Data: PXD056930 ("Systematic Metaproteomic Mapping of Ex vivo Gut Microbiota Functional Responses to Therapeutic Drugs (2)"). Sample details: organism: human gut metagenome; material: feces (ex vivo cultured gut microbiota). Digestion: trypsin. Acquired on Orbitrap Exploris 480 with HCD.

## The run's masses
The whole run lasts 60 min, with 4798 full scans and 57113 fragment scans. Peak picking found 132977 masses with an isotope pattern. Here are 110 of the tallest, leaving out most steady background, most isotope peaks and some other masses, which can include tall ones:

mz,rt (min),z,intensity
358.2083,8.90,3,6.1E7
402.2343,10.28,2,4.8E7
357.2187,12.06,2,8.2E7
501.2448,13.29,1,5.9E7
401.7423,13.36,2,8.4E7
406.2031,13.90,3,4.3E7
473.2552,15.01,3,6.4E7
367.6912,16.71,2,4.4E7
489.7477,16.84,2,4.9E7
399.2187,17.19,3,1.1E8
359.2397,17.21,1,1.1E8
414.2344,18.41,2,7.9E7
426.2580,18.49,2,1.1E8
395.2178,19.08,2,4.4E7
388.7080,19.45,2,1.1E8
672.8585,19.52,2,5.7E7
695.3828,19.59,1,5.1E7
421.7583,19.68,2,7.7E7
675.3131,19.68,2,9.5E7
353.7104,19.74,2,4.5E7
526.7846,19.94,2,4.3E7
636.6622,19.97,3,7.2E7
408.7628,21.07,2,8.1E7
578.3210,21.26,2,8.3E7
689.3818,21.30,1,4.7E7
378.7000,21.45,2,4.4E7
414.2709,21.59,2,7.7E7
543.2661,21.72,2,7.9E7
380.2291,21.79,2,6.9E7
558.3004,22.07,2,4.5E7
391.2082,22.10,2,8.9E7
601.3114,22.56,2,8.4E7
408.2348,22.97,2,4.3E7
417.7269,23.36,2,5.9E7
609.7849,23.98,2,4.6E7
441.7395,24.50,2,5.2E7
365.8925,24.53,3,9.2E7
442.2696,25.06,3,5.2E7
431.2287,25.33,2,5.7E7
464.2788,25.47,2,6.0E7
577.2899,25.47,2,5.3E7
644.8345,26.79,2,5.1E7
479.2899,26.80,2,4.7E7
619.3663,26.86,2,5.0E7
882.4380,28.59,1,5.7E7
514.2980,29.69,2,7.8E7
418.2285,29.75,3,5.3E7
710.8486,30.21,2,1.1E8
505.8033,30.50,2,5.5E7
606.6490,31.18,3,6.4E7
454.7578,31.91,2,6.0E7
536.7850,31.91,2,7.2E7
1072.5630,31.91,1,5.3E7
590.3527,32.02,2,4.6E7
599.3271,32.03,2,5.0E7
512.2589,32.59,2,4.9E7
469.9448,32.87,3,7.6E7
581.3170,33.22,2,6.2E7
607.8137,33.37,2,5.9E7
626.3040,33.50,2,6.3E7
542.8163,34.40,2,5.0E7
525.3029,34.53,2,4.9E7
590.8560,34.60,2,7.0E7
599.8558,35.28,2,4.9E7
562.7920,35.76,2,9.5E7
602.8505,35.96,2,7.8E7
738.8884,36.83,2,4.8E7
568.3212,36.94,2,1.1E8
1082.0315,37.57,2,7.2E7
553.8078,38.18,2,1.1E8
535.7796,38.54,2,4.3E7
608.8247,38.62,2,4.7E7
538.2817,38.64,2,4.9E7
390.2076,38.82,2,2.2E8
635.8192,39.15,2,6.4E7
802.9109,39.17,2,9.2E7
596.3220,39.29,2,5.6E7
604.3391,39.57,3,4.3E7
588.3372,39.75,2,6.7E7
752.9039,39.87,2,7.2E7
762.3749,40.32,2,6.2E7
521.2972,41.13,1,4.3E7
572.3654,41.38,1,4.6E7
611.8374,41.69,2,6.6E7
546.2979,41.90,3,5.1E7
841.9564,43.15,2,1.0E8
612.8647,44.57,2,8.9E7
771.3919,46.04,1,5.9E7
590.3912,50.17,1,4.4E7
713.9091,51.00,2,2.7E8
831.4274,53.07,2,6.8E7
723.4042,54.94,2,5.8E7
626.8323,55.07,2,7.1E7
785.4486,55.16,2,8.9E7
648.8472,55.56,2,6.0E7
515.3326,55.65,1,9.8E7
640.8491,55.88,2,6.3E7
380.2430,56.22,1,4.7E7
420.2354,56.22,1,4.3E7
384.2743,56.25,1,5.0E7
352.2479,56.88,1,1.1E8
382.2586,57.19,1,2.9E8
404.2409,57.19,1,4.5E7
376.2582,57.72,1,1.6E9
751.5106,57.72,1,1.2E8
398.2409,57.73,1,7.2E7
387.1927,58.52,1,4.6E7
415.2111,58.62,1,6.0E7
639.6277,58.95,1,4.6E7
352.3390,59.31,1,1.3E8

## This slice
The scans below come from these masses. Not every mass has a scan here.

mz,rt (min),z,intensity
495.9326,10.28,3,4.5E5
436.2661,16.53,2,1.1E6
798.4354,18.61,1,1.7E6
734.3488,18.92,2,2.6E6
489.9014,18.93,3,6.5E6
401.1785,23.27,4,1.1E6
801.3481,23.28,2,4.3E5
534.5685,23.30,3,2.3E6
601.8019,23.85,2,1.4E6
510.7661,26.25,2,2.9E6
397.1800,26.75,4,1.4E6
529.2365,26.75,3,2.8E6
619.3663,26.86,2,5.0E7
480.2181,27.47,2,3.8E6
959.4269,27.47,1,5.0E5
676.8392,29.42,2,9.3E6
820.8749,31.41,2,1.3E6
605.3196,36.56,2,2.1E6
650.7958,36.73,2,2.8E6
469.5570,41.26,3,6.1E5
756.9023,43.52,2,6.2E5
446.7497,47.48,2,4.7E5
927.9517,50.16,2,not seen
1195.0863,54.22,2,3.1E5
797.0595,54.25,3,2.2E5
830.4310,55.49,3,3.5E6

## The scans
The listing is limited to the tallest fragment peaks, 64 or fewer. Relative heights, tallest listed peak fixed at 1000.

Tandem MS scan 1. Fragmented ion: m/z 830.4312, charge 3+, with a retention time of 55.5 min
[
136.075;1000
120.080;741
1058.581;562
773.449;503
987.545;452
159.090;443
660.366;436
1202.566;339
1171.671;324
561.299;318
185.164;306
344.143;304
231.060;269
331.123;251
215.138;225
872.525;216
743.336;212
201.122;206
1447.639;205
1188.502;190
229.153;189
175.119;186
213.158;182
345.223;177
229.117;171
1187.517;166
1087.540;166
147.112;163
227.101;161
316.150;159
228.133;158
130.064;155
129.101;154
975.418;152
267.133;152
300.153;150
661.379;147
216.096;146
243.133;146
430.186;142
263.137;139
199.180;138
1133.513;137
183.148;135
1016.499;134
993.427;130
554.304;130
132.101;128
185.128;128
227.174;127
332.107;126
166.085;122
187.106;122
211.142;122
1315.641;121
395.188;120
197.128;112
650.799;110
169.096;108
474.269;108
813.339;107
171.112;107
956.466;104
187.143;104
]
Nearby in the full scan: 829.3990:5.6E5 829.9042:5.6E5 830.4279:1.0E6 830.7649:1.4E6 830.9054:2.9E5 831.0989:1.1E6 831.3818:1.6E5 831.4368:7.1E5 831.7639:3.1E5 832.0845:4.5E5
ID: none found

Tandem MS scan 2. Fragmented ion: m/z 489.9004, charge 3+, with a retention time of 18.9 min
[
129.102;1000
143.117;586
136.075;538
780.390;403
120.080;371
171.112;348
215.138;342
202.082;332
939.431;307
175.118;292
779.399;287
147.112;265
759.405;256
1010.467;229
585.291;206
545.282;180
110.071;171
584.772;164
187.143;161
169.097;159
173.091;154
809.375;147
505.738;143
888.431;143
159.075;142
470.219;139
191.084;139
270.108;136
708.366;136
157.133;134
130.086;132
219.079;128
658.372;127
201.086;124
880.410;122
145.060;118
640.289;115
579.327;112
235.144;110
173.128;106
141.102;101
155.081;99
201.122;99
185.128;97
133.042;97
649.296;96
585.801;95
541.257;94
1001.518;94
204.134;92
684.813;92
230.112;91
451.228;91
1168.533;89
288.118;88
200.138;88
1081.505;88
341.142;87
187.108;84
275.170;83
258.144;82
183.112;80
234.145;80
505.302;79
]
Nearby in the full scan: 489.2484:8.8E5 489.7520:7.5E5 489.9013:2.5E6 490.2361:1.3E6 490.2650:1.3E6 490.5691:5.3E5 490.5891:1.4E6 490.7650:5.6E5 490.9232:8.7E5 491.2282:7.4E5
ID: VAESAAC[Carbamidomethyl]AEKFER
Assignment confidence: 99%
Assigned peaks: Imm-F (120.080), Imm-C(cam) (133.042), a2 (143.117), b2 (171.112), y1 (175.118), int SAA (230.112), int AES-H2O (270.108), int AES (288.118), y3 (451.228), y7 2+ (470.219), y8 2+ (505.738), y9 2+ (541.257), y4 (579.327), y10 2+ (584.772), y11-H2O 2+ (640.289), y11 2+ (649.296), y12 2+ (684.813), y5 (708.366), y6 (779.399), y7 (939.431), y8 (1010.467), y9 (1081.505), y10 (1168.533)

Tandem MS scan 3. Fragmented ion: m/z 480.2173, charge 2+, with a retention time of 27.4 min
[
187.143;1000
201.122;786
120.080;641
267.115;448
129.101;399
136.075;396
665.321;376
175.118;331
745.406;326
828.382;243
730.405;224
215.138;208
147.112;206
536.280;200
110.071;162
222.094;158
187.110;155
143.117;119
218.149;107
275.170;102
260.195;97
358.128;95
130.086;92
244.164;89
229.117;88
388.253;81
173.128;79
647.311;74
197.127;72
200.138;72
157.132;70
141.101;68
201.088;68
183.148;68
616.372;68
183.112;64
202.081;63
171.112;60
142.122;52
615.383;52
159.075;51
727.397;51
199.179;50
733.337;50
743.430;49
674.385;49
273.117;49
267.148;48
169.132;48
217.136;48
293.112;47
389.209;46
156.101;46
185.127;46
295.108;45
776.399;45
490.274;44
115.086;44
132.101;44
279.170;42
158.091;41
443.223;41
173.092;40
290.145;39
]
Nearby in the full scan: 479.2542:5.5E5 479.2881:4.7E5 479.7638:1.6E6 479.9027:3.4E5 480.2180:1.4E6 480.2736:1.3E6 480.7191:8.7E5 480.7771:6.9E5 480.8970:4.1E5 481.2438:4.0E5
ID: MYEFVDR
Assignment confidence: 99%
Assigned peaks: Imm-F (120.080), Imm-Y (136.075), y1-NH3 (158.091), y1 (175.118), a2 (267.115), y2-NH3 (273.117), y2 (290.145), b2 (295.108), y3 (389.209), y4 (536.280), y5-H2O (647.311), y5 (665.321), y6 (828.382)

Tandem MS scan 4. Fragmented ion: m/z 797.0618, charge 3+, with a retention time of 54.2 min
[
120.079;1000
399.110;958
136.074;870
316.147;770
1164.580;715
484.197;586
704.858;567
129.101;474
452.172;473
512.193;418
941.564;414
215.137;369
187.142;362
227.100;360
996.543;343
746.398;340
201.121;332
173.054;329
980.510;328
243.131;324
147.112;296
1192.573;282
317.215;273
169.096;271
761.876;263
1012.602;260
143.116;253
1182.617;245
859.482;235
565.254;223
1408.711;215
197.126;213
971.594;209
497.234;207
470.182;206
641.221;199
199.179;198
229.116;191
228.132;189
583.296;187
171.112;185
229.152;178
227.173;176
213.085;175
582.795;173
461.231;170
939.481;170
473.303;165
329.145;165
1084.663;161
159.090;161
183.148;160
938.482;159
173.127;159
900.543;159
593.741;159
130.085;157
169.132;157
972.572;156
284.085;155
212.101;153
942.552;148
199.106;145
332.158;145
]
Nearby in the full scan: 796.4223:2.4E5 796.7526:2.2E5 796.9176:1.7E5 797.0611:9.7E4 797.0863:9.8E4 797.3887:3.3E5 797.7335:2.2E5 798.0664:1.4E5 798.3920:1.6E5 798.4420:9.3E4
ID: [Gln->pyro-Glu]-QGDDIEILNPEWHIATLGEGAK
Assignment confidence: 99%
Assigned peaks: y1-H2O (129.101), y1-NH3 (130.085), y1 (147.112), Imm-W (159.090), y2-NH3 (201.121), b3 (284.085), b4 (399.110), y5 (461.231), a5 (484.197), b5 (512.193), y11-NH3 2+ (583.296), y13 2+ (704.858), y8 (746.398), y14 2+ (761.876), y9 (859.482), y17 2+ (939.481), y10 (996.543), y11 (1182.617), y13 (1408.711)

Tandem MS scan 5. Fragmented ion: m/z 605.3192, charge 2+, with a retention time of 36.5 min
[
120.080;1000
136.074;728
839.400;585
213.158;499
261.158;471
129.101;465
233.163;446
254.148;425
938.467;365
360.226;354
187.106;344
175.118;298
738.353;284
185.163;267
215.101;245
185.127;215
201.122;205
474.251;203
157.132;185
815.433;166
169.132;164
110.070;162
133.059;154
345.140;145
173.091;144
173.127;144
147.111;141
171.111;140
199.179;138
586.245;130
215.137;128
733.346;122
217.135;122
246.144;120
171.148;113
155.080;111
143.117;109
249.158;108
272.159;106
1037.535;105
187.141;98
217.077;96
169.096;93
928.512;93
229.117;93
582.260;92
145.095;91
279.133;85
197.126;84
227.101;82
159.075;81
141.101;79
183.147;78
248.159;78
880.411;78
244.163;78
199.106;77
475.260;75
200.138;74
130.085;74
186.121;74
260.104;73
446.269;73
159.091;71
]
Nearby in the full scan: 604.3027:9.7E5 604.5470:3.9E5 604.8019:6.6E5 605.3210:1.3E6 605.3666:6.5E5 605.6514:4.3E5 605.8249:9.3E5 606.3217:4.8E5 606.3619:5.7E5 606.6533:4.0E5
ID: ATVVTGVEMFR
Assignment confidence: 99%
Assigned peaks: Imm-F (120.080), a2 (145.095), b2-H2O (155.080), b2 (173.091), y1 (175.118), a3 (244.163), b3-H2O (254.148), b3 (272.159), y4 (582.260), y6 (738.353), y7 (839.400), y8 (938.467), y9 (1037.535)

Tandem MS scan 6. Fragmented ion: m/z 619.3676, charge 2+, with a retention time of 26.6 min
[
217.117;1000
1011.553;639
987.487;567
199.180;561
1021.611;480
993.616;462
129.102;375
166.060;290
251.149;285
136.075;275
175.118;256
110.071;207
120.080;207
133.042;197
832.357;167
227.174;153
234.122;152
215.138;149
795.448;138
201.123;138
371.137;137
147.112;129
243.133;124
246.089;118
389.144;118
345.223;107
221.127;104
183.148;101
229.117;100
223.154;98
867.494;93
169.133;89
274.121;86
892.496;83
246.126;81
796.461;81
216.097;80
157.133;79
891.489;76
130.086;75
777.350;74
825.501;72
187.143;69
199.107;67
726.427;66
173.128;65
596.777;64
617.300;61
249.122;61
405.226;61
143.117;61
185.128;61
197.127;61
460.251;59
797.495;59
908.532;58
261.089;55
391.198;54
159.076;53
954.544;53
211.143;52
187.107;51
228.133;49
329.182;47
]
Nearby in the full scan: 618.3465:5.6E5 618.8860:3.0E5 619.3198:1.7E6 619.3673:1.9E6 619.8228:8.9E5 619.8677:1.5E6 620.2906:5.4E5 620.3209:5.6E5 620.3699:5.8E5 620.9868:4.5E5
ID: LIGSAQRVPVPT
Assignment confidence: 99%
Assigned peaks: y2-H2O (199.107), a2 (199.180), int GSA (216.097), y2 (217.117), b2 (227.174), int IGSA (329.182), b7 (726.427), y7 (796.461), a8 (797.495), b8 (825.501), y8 (867.494), y9 (954.544), a10 (993.616), y10 (1011.553), b10 (1021.611)

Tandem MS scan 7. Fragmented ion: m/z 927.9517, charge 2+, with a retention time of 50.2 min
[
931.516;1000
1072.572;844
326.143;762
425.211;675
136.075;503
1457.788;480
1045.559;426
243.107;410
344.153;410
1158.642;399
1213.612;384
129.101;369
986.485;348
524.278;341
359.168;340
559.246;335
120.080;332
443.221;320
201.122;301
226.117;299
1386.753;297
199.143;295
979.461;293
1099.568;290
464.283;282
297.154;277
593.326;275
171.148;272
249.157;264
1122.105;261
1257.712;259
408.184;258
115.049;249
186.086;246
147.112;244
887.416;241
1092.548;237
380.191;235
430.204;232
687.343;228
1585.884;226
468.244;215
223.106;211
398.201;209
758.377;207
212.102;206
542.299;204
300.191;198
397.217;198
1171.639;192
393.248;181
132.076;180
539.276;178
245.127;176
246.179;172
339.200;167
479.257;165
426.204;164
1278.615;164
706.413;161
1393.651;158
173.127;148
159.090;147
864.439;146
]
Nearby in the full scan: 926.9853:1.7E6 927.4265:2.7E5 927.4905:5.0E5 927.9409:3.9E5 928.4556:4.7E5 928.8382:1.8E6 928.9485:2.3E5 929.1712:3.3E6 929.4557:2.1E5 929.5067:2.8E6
ID: YINADWIDSLTATSER
Assignment confidence: 75%
Lower-ranked matches: something unlisted, probability 25%
Assigned peaks: Imm-Y (136.075), Imm-W (159.090), a2 (249.157), b5-H2O (559.246), y8 (864.439), y9 (979.461), y10 (1092.548), y11 (1278.615), y12 (1393.651)

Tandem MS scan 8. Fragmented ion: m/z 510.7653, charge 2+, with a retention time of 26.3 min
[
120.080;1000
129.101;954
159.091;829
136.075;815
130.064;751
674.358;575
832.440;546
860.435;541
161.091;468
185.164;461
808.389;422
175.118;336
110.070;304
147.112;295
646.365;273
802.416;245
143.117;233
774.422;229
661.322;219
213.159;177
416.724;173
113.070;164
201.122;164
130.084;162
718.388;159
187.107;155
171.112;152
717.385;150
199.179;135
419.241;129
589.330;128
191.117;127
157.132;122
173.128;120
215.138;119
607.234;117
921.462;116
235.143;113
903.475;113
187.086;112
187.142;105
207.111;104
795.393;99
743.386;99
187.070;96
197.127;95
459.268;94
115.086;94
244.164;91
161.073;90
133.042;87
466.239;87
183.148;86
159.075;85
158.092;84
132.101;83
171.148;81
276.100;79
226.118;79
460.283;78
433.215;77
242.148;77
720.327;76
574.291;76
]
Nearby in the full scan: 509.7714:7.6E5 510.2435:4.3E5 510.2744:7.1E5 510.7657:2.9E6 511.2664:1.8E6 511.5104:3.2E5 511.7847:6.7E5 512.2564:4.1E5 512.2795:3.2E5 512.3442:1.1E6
ID: VYRPSAWAA
Assignment confidence: 98%
Assigned peaks: Imm-Y (136.075), Imm-W (159.091), y2 (161.091), a2 (235.143), b3 (419.241), b8 2+ (466.239), a6 (646.365), b6 (674.358), a7 (832.440), b7 (860.435)

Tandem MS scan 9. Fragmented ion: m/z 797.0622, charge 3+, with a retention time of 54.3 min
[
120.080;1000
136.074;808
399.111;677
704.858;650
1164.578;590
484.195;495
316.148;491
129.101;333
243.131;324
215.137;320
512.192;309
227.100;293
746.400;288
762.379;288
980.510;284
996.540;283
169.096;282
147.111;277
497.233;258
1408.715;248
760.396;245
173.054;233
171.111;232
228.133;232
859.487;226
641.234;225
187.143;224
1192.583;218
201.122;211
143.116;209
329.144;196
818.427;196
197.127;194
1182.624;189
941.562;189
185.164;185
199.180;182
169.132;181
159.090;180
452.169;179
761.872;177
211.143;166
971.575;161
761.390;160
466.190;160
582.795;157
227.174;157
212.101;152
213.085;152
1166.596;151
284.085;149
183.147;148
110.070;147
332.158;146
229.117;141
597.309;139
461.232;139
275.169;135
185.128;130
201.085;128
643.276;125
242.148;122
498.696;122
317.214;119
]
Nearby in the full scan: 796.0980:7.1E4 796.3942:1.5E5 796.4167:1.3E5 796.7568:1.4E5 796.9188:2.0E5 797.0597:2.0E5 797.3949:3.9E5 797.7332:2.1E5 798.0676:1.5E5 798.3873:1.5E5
Same precursor as scan 4 and at about the same time. Recurring here: that scan's y5, y8, y9, y10, y11, y13, y13 2+ and y14 2+.
ID: [Gln->pyro-Glu]-QGDDIEILNPEWHIATLGEGAK
Assignment confidence: 99%
Assigned peaks: Imm-H (110.070), y1-H2O (129.101), y1 (147.111), Imm-W (159.090), y2-NH3 (201.122), y3 (275.169), b3 (284.085), b4 (399.111), y5 (461.232), b5 (512.192), b6 (641.234), y13 2+ (704.858), y8 (746.400), y14 2+ (761.872), y14 2+ isotope (762.379), y15 2+ (818.427), y9 (859.487), y10 (996.540), y11 (1182.624), y13 (1408.715)

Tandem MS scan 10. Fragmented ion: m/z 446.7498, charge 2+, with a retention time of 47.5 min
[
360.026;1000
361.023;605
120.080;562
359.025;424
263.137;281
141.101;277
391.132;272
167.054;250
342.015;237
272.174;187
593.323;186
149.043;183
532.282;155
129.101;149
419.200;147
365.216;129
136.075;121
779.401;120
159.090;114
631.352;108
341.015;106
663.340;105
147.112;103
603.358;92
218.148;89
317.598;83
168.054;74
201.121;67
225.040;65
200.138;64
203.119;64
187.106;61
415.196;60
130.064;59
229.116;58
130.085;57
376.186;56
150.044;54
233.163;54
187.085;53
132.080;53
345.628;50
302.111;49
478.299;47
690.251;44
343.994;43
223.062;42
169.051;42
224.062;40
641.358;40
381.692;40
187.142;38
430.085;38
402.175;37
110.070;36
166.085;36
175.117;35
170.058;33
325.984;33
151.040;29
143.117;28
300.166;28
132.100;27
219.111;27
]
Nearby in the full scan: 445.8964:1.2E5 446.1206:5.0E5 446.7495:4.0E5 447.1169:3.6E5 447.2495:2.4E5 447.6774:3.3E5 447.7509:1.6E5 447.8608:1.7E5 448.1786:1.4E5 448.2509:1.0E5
ID: LWDIFAK
Assignment confidence: 95%
Assigned peaks: Imm-F (120.080), y1-H2O (129.101), y1-NH3 (130.085), y1 (147.112), Imm-W (159.090), y2-H2O (200.138), y2-NH3 (201.121), y2 (218.148), a2 (272.174), b2 (300.166), y3 (365.216), int DIF (376.186), y6-NH3 2+ (381.692), b3 (415.196), y4 (478.299), y5 (593.323), y6 (779.401)

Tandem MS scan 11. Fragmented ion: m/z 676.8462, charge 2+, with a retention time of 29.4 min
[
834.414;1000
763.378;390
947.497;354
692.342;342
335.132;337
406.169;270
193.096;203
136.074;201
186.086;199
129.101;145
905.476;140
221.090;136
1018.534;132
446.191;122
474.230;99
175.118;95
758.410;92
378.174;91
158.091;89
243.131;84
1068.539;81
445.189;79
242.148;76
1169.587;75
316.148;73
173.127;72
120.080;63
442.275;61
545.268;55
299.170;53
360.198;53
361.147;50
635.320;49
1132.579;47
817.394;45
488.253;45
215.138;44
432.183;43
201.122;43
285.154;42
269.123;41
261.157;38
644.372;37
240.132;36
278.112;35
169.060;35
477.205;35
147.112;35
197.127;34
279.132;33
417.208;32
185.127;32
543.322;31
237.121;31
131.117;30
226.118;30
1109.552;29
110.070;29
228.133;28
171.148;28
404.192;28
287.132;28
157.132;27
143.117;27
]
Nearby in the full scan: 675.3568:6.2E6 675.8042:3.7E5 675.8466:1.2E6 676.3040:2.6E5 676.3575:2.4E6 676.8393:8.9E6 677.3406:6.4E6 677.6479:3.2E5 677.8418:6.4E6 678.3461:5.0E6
ID: GYNAIAAGFQGQR
Assignment confidence: 90%
Assigned peaks: Imm-F (120.080), Imm-Y (136.074), int AI-CO (157.132), y1-NH3 (158.091), y1 (175.118), int AI (185.127), int NA (186.086), a2 (193.096), b2 (221.090), int YN (278.112), int NAI (299.170), b3 (335.132), y3 (360.198), a4 (378.174), int AGFQ (404.192), b4 (406.169), y4 (488.253), y5 (635.320), y6 (692.342), y7 (763.378), y8-NH3 (817.394), y8 (834.414), y9 (947.497), y10 (1018.534), y11 (1132.579)

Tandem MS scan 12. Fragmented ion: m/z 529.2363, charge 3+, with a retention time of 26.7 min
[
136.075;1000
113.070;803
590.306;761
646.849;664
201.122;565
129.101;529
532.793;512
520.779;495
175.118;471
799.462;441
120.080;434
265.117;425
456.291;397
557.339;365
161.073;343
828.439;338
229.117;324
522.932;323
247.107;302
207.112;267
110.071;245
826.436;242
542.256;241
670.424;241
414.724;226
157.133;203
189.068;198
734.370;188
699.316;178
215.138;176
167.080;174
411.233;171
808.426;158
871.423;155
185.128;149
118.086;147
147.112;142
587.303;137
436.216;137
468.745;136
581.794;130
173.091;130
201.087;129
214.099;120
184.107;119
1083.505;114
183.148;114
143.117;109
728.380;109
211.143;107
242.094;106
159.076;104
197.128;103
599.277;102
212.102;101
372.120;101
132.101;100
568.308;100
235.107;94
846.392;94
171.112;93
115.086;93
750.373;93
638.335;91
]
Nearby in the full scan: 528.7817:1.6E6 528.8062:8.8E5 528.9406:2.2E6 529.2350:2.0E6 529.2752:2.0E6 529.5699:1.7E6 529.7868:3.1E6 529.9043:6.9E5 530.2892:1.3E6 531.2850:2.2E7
ID: GMAENPDHFFQHR
Assignment confidence: 99%
Assigned peaks: Imm-H (110.071), Imm-F (120.080), a2 (161.073), y1 (175.118), b2 (189.068), b3-H2O (242.094), y6 2+ (436.216), y8 2+ (542.256), y4 (587.303), y9 2+ (599.277), y11 2+ (699.316), y5 (734.370), y6 (871.423), y8 (1083.505)

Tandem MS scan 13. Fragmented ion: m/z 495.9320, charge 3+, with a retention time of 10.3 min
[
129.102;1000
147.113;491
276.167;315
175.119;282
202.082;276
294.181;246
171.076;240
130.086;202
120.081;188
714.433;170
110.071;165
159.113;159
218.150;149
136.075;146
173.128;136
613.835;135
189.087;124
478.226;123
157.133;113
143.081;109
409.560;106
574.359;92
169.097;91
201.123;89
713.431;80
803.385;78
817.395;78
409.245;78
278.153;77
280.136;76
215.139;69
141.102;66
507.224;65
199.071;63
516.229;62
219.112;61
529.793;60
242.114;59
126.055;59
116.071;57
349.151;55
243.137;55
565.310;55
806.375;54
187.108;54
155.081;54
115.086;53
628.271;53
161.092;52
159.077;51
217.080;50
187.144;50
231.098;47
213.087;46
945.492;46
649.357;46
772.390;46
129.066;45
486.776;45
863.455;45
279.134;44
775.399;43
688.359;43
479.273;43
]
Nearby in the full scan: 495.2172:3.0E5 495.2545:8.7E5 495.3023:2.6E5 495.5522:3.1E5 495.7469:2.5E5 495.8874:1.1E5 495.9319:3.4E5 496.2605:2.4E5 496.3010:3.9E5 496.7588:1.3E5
ID: STAPALKEC[Carbamidomethyl]PQKR
Assignment confidence: 99%
Assigned peaks: a2 (161.092), b2-H2O (171.076), y1 (175.119), b2 (189.087), b3-H2O (242.114), y10 3+ (409.560), y8 2+ (529.793), y9 2+ (565.310), y10 2+ (613.835), y11 2+ (649.357), y5 (688.359), y6 (817.395), y7 (945.492)

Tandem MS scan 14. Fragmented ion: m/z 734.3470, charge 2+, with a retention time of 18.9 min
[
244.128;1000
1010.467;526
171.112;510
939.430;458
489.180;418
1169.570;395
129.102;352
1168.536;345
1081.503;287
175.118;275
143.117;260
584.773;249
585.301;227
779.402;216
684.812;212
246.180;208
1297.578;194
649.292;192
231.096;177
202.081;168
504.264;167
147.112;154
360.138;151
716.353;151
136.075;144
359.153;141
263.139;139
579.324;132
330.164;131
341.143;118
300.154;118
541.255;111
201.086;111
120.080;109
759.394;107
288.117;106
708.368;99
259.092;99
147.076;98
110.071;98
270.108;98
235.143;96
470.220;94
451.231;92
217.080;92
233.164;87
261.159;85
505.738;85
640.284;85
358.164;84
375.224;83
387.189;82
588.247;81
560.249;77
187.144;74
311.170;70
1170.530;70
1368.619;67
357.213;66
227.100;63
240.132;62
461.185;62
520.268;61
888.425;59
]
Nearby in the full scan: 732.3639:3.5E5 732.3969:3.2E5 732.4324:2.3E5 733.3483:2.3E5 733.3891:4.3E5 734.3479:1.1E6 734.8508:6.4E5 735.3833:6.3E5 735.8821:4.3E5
Same neutral mass as scan 2, at another charge and at about the same time. Recurring here: that scan's y8, y8 2+, y9, y9 2+, y10, y10 2+, y11 2+ and y12 2+.
ID: VAESAAC[Carbamidomethyl]AEKFER
Assignment confidence: 99%
Assigned peaks: Imm-F (120.080), a2 (143.117), b2 (171.112), y1 (175.118), int AE (201.086), int ES (217.080), int AES-H2O (270.108), int AES (288.117), b3 (300.154), int AESA (359.153), b4 (387.189), y3 (451.231), y7 2+ (470.220), y8 2+ (505.738), y9 2+ (541.255), y4 (579.324), y10 2+ (584.773), y11-H2O 2+ (640.284), y11 2+ (649.292), y12 2+ (684.812), y5 (708.368), y6 (779.402), y7 (939.430), y8 (1010.467), y9 (1081.503), y10 (1168.536), y11 (1297.578), y12 (1368.619)

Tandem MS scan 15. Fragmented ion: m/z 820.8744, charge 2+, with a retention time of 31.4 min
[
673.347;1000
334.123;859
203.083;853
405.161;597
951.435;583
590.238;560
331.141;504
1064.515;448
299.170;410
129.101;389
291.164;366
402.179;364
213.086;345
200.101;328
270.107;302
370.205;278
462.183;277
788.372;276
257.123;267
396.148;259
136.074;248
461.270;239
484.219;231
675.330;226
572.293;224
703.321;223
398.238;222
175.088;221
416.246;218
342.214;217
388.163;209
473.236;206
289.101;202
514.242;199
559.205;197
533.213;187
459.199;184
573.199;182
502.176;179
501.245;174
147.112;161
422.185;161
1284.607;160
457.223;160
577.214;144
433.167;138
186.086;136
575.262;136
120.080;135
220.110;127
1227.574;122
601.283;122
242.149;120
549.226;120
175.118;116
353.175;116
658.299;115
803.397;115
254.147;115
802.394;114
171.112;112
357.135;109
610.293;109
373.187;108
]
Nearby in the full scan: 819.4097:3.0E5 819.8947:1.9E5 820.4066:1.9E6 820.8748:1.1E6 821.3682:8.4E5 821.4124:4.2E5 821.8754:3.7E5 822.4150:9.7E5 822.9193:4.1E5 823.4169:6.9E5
ID: no peptide assigned

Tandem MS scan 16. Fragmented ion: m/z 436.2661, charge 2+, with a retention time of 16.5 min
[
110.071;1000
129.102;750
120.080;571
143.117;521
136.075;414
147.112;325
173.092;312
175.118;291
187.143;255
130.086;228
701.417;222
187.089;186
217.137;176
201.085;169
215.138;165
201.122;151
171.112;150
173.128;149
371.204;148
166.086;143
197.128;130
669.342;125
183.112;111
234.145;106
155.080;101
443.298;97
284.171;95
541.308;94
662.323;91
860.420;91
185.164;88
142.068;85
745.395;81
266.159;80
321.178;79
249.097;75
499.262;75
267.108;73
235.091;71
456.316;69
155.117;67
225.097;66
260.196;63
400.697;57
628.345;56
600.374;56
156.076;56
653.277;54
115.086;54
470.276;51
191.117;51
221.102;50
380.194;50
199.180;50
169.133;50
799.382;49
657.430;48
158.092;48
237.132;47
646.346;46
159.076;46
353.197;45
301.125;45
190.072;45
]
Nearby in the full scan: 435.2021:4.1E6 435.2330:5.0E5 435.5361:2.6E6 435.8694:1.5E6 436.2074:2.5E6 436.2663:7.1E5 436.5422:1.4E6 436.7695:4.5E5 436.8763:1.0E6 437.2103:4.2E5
ID: no peptide assigned

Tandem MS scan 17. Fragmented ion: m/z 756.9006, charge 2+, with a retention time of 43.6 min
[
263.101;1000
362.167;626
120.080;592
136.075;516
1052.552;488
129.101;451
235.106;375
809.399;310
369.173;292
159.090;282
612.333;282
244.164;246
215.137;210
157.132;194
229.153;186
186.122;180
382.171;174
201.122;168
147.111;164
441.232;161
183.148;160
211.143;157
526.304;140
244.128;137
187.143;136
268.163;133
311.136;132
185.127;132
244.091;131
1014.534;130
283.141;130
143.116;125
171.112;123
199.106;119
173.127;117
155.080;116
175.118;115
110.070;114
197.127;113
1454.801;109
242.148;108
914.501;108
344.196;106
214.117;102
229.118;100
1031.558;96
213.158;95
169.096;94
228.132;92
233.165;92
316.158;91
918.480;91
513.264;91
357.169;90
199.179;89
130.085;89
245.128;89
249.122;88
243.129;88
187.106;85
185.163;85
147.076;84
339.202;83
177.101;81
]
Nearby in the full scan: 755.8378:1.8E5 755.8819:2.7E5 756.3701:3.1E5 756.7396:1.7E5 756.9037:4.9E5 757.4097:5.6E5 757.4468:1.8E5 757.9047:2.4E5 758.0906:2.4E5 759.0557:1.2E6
ID: DFVVPTELPGVDPK
Assignment confidence: 85%
Lower-ranked matches: something unlisted, probability 15%
Assigned peaks: Imm-F (120.080), y1-H2O (129.101), y1-NH3 (130.085), y1 (147.111), a2 (235.106), y2 (244.164), b2 (263.101), int LPG (268.163), b3 (362.167), int PGVD (369.173), y4-NH3 (441.232), y6 (612.333), y10 (1052.552)

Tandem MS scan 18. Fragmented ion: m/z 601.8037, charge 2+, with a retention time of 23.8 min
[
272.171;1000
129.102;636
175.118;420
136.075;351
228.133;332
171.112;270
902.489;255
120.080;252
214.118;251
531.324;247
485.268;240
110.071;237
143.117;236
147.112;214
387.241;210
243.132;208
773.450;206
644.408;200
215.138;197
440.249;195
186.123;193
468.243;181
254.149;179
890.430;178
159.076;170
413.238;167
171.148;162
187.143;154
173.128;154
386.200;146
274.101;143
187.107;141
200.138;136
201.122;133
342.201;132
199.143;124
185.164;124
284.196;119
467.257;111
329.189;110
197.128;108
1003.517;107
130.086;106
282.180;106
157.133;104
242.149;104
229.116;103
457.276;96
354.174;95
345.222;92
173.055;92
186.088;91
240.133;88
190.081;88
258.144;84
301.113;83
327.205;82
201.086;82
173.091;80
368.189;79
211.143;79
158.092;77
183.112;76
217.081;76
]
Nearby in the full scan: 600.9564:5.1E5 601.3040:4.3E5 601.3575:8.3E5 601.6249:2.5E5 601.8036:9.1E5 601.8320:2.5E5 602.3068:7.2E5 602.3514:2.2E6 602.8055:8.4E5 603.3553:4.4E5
ID: DGQEEISVAVR
Assignment confidence: 90%
Assigned peaks: y1-NH3 (158.092), b2 (173.055), y1 (175.118), b3 (301.113), y3 (345.222), y5 (531.324), y6 (644.408), y7 (773.450), y8 (902.489)

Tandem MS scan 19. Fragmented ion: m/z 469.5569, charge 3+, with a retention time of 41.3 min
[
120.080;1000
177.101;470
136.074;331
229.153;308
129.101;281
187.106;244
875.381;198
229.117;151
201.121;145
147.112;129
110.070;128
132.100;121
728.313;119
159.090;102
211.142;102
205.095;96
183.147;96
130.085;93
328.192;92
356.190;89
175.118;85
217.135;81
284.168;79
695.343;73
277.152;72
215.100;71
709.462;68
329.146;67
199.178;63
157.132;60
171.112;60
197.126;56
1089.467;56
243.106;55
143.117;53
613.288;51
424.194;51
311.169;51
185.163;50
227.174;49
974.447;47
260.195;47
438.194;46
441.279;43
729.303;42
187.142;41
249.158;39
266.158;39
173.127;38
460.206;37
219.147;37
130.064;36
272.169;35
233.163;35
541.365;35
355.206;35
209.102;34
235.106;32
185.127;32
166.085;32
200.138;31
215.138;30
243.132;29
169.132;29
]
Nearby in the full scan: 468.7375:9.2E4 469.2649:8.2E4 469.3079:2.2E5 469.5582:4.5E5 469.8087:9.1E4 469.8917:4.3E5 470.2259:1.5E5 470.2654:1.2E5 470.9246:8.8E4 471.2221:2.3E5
ID: GFIDVFDEEAHK
Assignment confidence: 99%
Assigned peaks: Imm-H (110.070), Imm-F (120.080), y1-H2O (129.101), y1-NH3 (130.085), y1 (147.112), a2 (177.101), b2 (205.095), y2-H2O (266.158), y2 (284.168), y3 (355.206), y7 2+ (438.194), y5 (613.288), y6 (728.313), y7 (875.381), y8 (974.447), y9 (1089.467)

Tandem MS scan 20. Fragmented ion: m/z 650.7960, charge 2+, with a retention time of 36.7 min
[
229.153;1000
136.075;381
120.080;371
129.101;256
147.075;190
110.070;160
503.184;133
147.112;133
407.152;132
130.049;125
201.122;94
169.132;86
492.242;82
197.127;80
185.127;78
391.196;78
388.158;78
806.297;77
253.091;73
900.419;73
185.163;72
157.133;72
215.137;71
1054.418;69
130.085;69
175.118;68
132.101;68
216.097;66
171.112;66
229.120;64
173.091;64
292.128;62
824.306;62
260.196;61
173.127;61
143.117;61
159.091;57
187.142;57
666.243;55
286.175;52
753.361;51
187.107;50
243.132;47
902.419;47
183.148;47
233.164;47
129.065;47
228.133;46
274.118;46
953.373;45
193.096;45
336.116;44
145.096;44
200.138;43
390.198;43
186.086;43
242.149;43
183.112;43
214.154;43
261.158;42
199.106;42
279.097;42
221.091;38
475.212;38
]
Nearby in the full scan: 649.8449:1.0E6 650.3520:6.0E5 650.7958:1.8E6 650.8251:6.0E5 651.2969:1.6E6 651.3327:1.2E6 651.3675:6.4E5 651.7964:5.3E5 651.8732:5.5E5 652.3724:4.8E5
ID: SYHDYGTFTPL
Assignment confidence: 99%
Assigned peaks: Imm-H (110.070), Imm-F (120.080), y1 (132.101), Imm-Y (136.075), int TP-CO (171.112), int YG-CO (193.096), int TP (199.106), int YG (221.091), y2 (229.153), int HD (253.091), int DY (279.097), int DYG (336.116), b3 (388.158), b4 (503.184), b5 (666.243), b7-H2O (806.297), b7 (824.306), b8-H2O (953.373), b9-H2O (1054.418)

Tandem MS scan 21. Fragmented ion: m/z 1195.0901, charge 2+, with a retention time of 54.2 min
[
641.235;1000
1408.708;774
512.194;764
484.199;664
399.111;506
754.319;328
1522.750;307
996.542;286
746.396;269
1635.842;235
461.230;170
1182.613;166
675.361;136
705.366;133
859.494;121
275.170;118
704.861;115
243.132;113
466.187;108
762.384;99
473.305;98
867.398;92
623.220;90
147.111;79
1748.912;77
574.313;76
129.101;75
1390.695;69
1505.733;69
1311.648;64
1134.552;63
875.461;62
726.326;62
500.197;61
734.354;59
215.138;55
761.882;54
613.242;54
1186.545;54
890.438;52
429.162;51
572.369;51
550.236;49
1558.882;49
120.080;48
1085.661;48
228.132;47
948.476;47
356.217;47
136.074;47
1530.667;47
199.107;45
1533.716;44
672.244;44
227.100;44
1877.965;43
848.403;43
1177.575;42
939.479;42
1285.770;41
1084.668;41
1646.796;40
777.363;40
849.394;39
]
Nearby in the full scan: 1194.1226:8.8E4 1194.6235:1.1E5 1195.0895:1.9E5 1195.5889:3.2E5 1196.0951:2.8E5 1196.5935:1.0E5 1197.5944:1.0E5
Same neutral mass as scan 9, at another charge and at about the same time. Recurring here: scan 9's y3, y5, y8, y10, y11, y13, y13 2+ and y14 2+.
ID: [Gln->pyro-Glu]-QGDDIEILNPEWHIATLGEGAK
Assignment confidence: 99%
Assigned peaks: y1-H2O (129.101), y1 (147.111), int PE-CO (199.107), int TL (215.138), int PE (227.100), int LN (228.132), int IE (243.132), y3 (275.170), int IEI (356.217), b4 (399.111), y5 (461.230), a5 (484.199), b5 (512.194), int PEWH (550.236), y6 (574.313), a6 (613.242), b6-H2O (623.220), b6 (641.235), y7 (675.361), y13 2+ (704.861), y13 2+ isotope (705.366), a7 (726.326), int PEWHIA (734.354), y8 (746.396), b7 (754.319), y14 2+ (761.882), y14 2+ isotope (762.384), b8-H2O (849.394), b8 (867.398), y17 2+ (939.479), y10 (996.542), y11 (1182.613), precursor-NH3 2+ (1186.545), y12 (1311.648), y13-H2O (1390.695), y13 (1408.708), y14-NH3 (1505.733), y14 (1522.750), b13 (1530.667), y15 (1635.842), y16 (1748.912), y17 (1877.965)

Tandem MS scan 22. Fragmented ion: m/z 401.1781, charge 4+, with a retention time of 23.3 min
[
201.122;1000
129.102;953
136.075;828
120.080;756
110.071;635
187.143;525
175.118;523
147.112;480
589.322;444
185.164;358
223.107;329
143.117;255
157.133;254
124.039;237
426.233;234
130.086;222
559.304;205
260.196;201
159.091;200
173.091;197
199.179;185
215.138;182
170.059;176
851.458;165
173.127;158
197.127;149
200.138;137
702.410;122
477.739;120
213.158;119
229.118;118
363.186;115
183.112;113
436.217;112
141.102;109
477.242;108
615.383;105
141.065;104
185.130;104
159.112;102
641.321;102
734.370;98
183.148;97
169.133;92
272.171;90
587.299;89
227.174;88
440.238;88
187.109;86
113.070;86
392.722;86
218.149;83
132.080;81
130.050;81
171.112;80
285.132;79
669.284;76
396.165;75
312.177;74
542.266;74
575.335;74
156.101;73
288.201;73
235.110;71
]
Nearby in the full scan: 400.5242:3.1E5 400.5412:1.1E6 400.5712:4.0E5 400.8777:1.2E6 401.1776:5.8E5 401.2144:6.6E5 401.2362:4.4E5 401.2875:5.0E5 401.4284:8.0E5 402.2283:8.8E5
Relative to scan 12, this peptide measures about 16.00 Da heavier. Recurring here: scan 12's y1, y4, y5, y6 2+ and y8 2+.
ID: GM[Oxidation]AENPDHFFQHR
Assignment confidence: 99%
Assigned peaks: Imm-H (110.071), Imm-F (120.080), b2-CH4SO (141.065), y1 (175.118), y2 (312.177), y6 2+ (436.217), y3 (440.238), y8 2+ (542.266), y4 (587.299), y5 (734.370)

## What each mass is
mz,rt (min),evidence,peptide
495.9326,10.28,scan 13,STAPALKEC[Carbamidomethyl]PQKR
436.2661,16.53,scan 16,unassigned
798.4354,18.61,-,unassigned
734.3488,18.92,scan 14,VAESAAC[Carbamidomethyl]AEKFER
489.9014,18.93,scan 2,VAESAAC[Carbamidomethyl]AEKFER
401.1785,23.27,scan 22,GM[Oxidation]AENPDHFFQHR
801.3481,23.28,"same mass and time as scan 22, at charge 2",GM[Oxidation]AENPDHFFQHR
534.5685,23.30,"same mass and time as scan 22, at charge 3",GM[Oxidation]AENPDHFFQHR
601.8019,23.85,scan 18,DGQEEISVAVR
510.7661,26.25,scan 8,VYRPSAWAA
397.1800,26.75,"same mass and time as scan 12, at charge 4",GMAENPDHFFQHR
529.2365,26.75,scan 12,GMAENPDHFFQHR
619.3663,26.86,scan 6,LIGSAQRVPVPT
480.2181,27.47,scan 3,MYEFVDR
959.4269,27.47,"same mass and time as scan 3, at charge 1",MYEFVDR
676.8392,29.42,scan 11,GYNAIAAGFQGQR
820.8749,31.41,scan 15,unassigned
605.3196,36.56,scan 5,ATVVTGVEMFR
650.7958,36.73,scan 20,SYHDYGTFTPL
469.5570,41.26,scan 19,GFIDVFDEEAHK
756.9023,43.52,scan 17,DFVVPTELPGVDPK
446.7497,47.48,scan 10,LWDIFAK
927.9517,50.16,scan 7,YINADWIDSLTATSER (uncertain)
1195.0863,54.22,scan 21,[Gln->pyro-Glu]-QGDDIEILNPEWHIATLGEGAK
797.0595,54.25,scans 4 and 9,[Gln->pyro-Glu]-QGDDIEILNPEWHIATLGEGAK
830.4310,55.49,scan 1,unassigned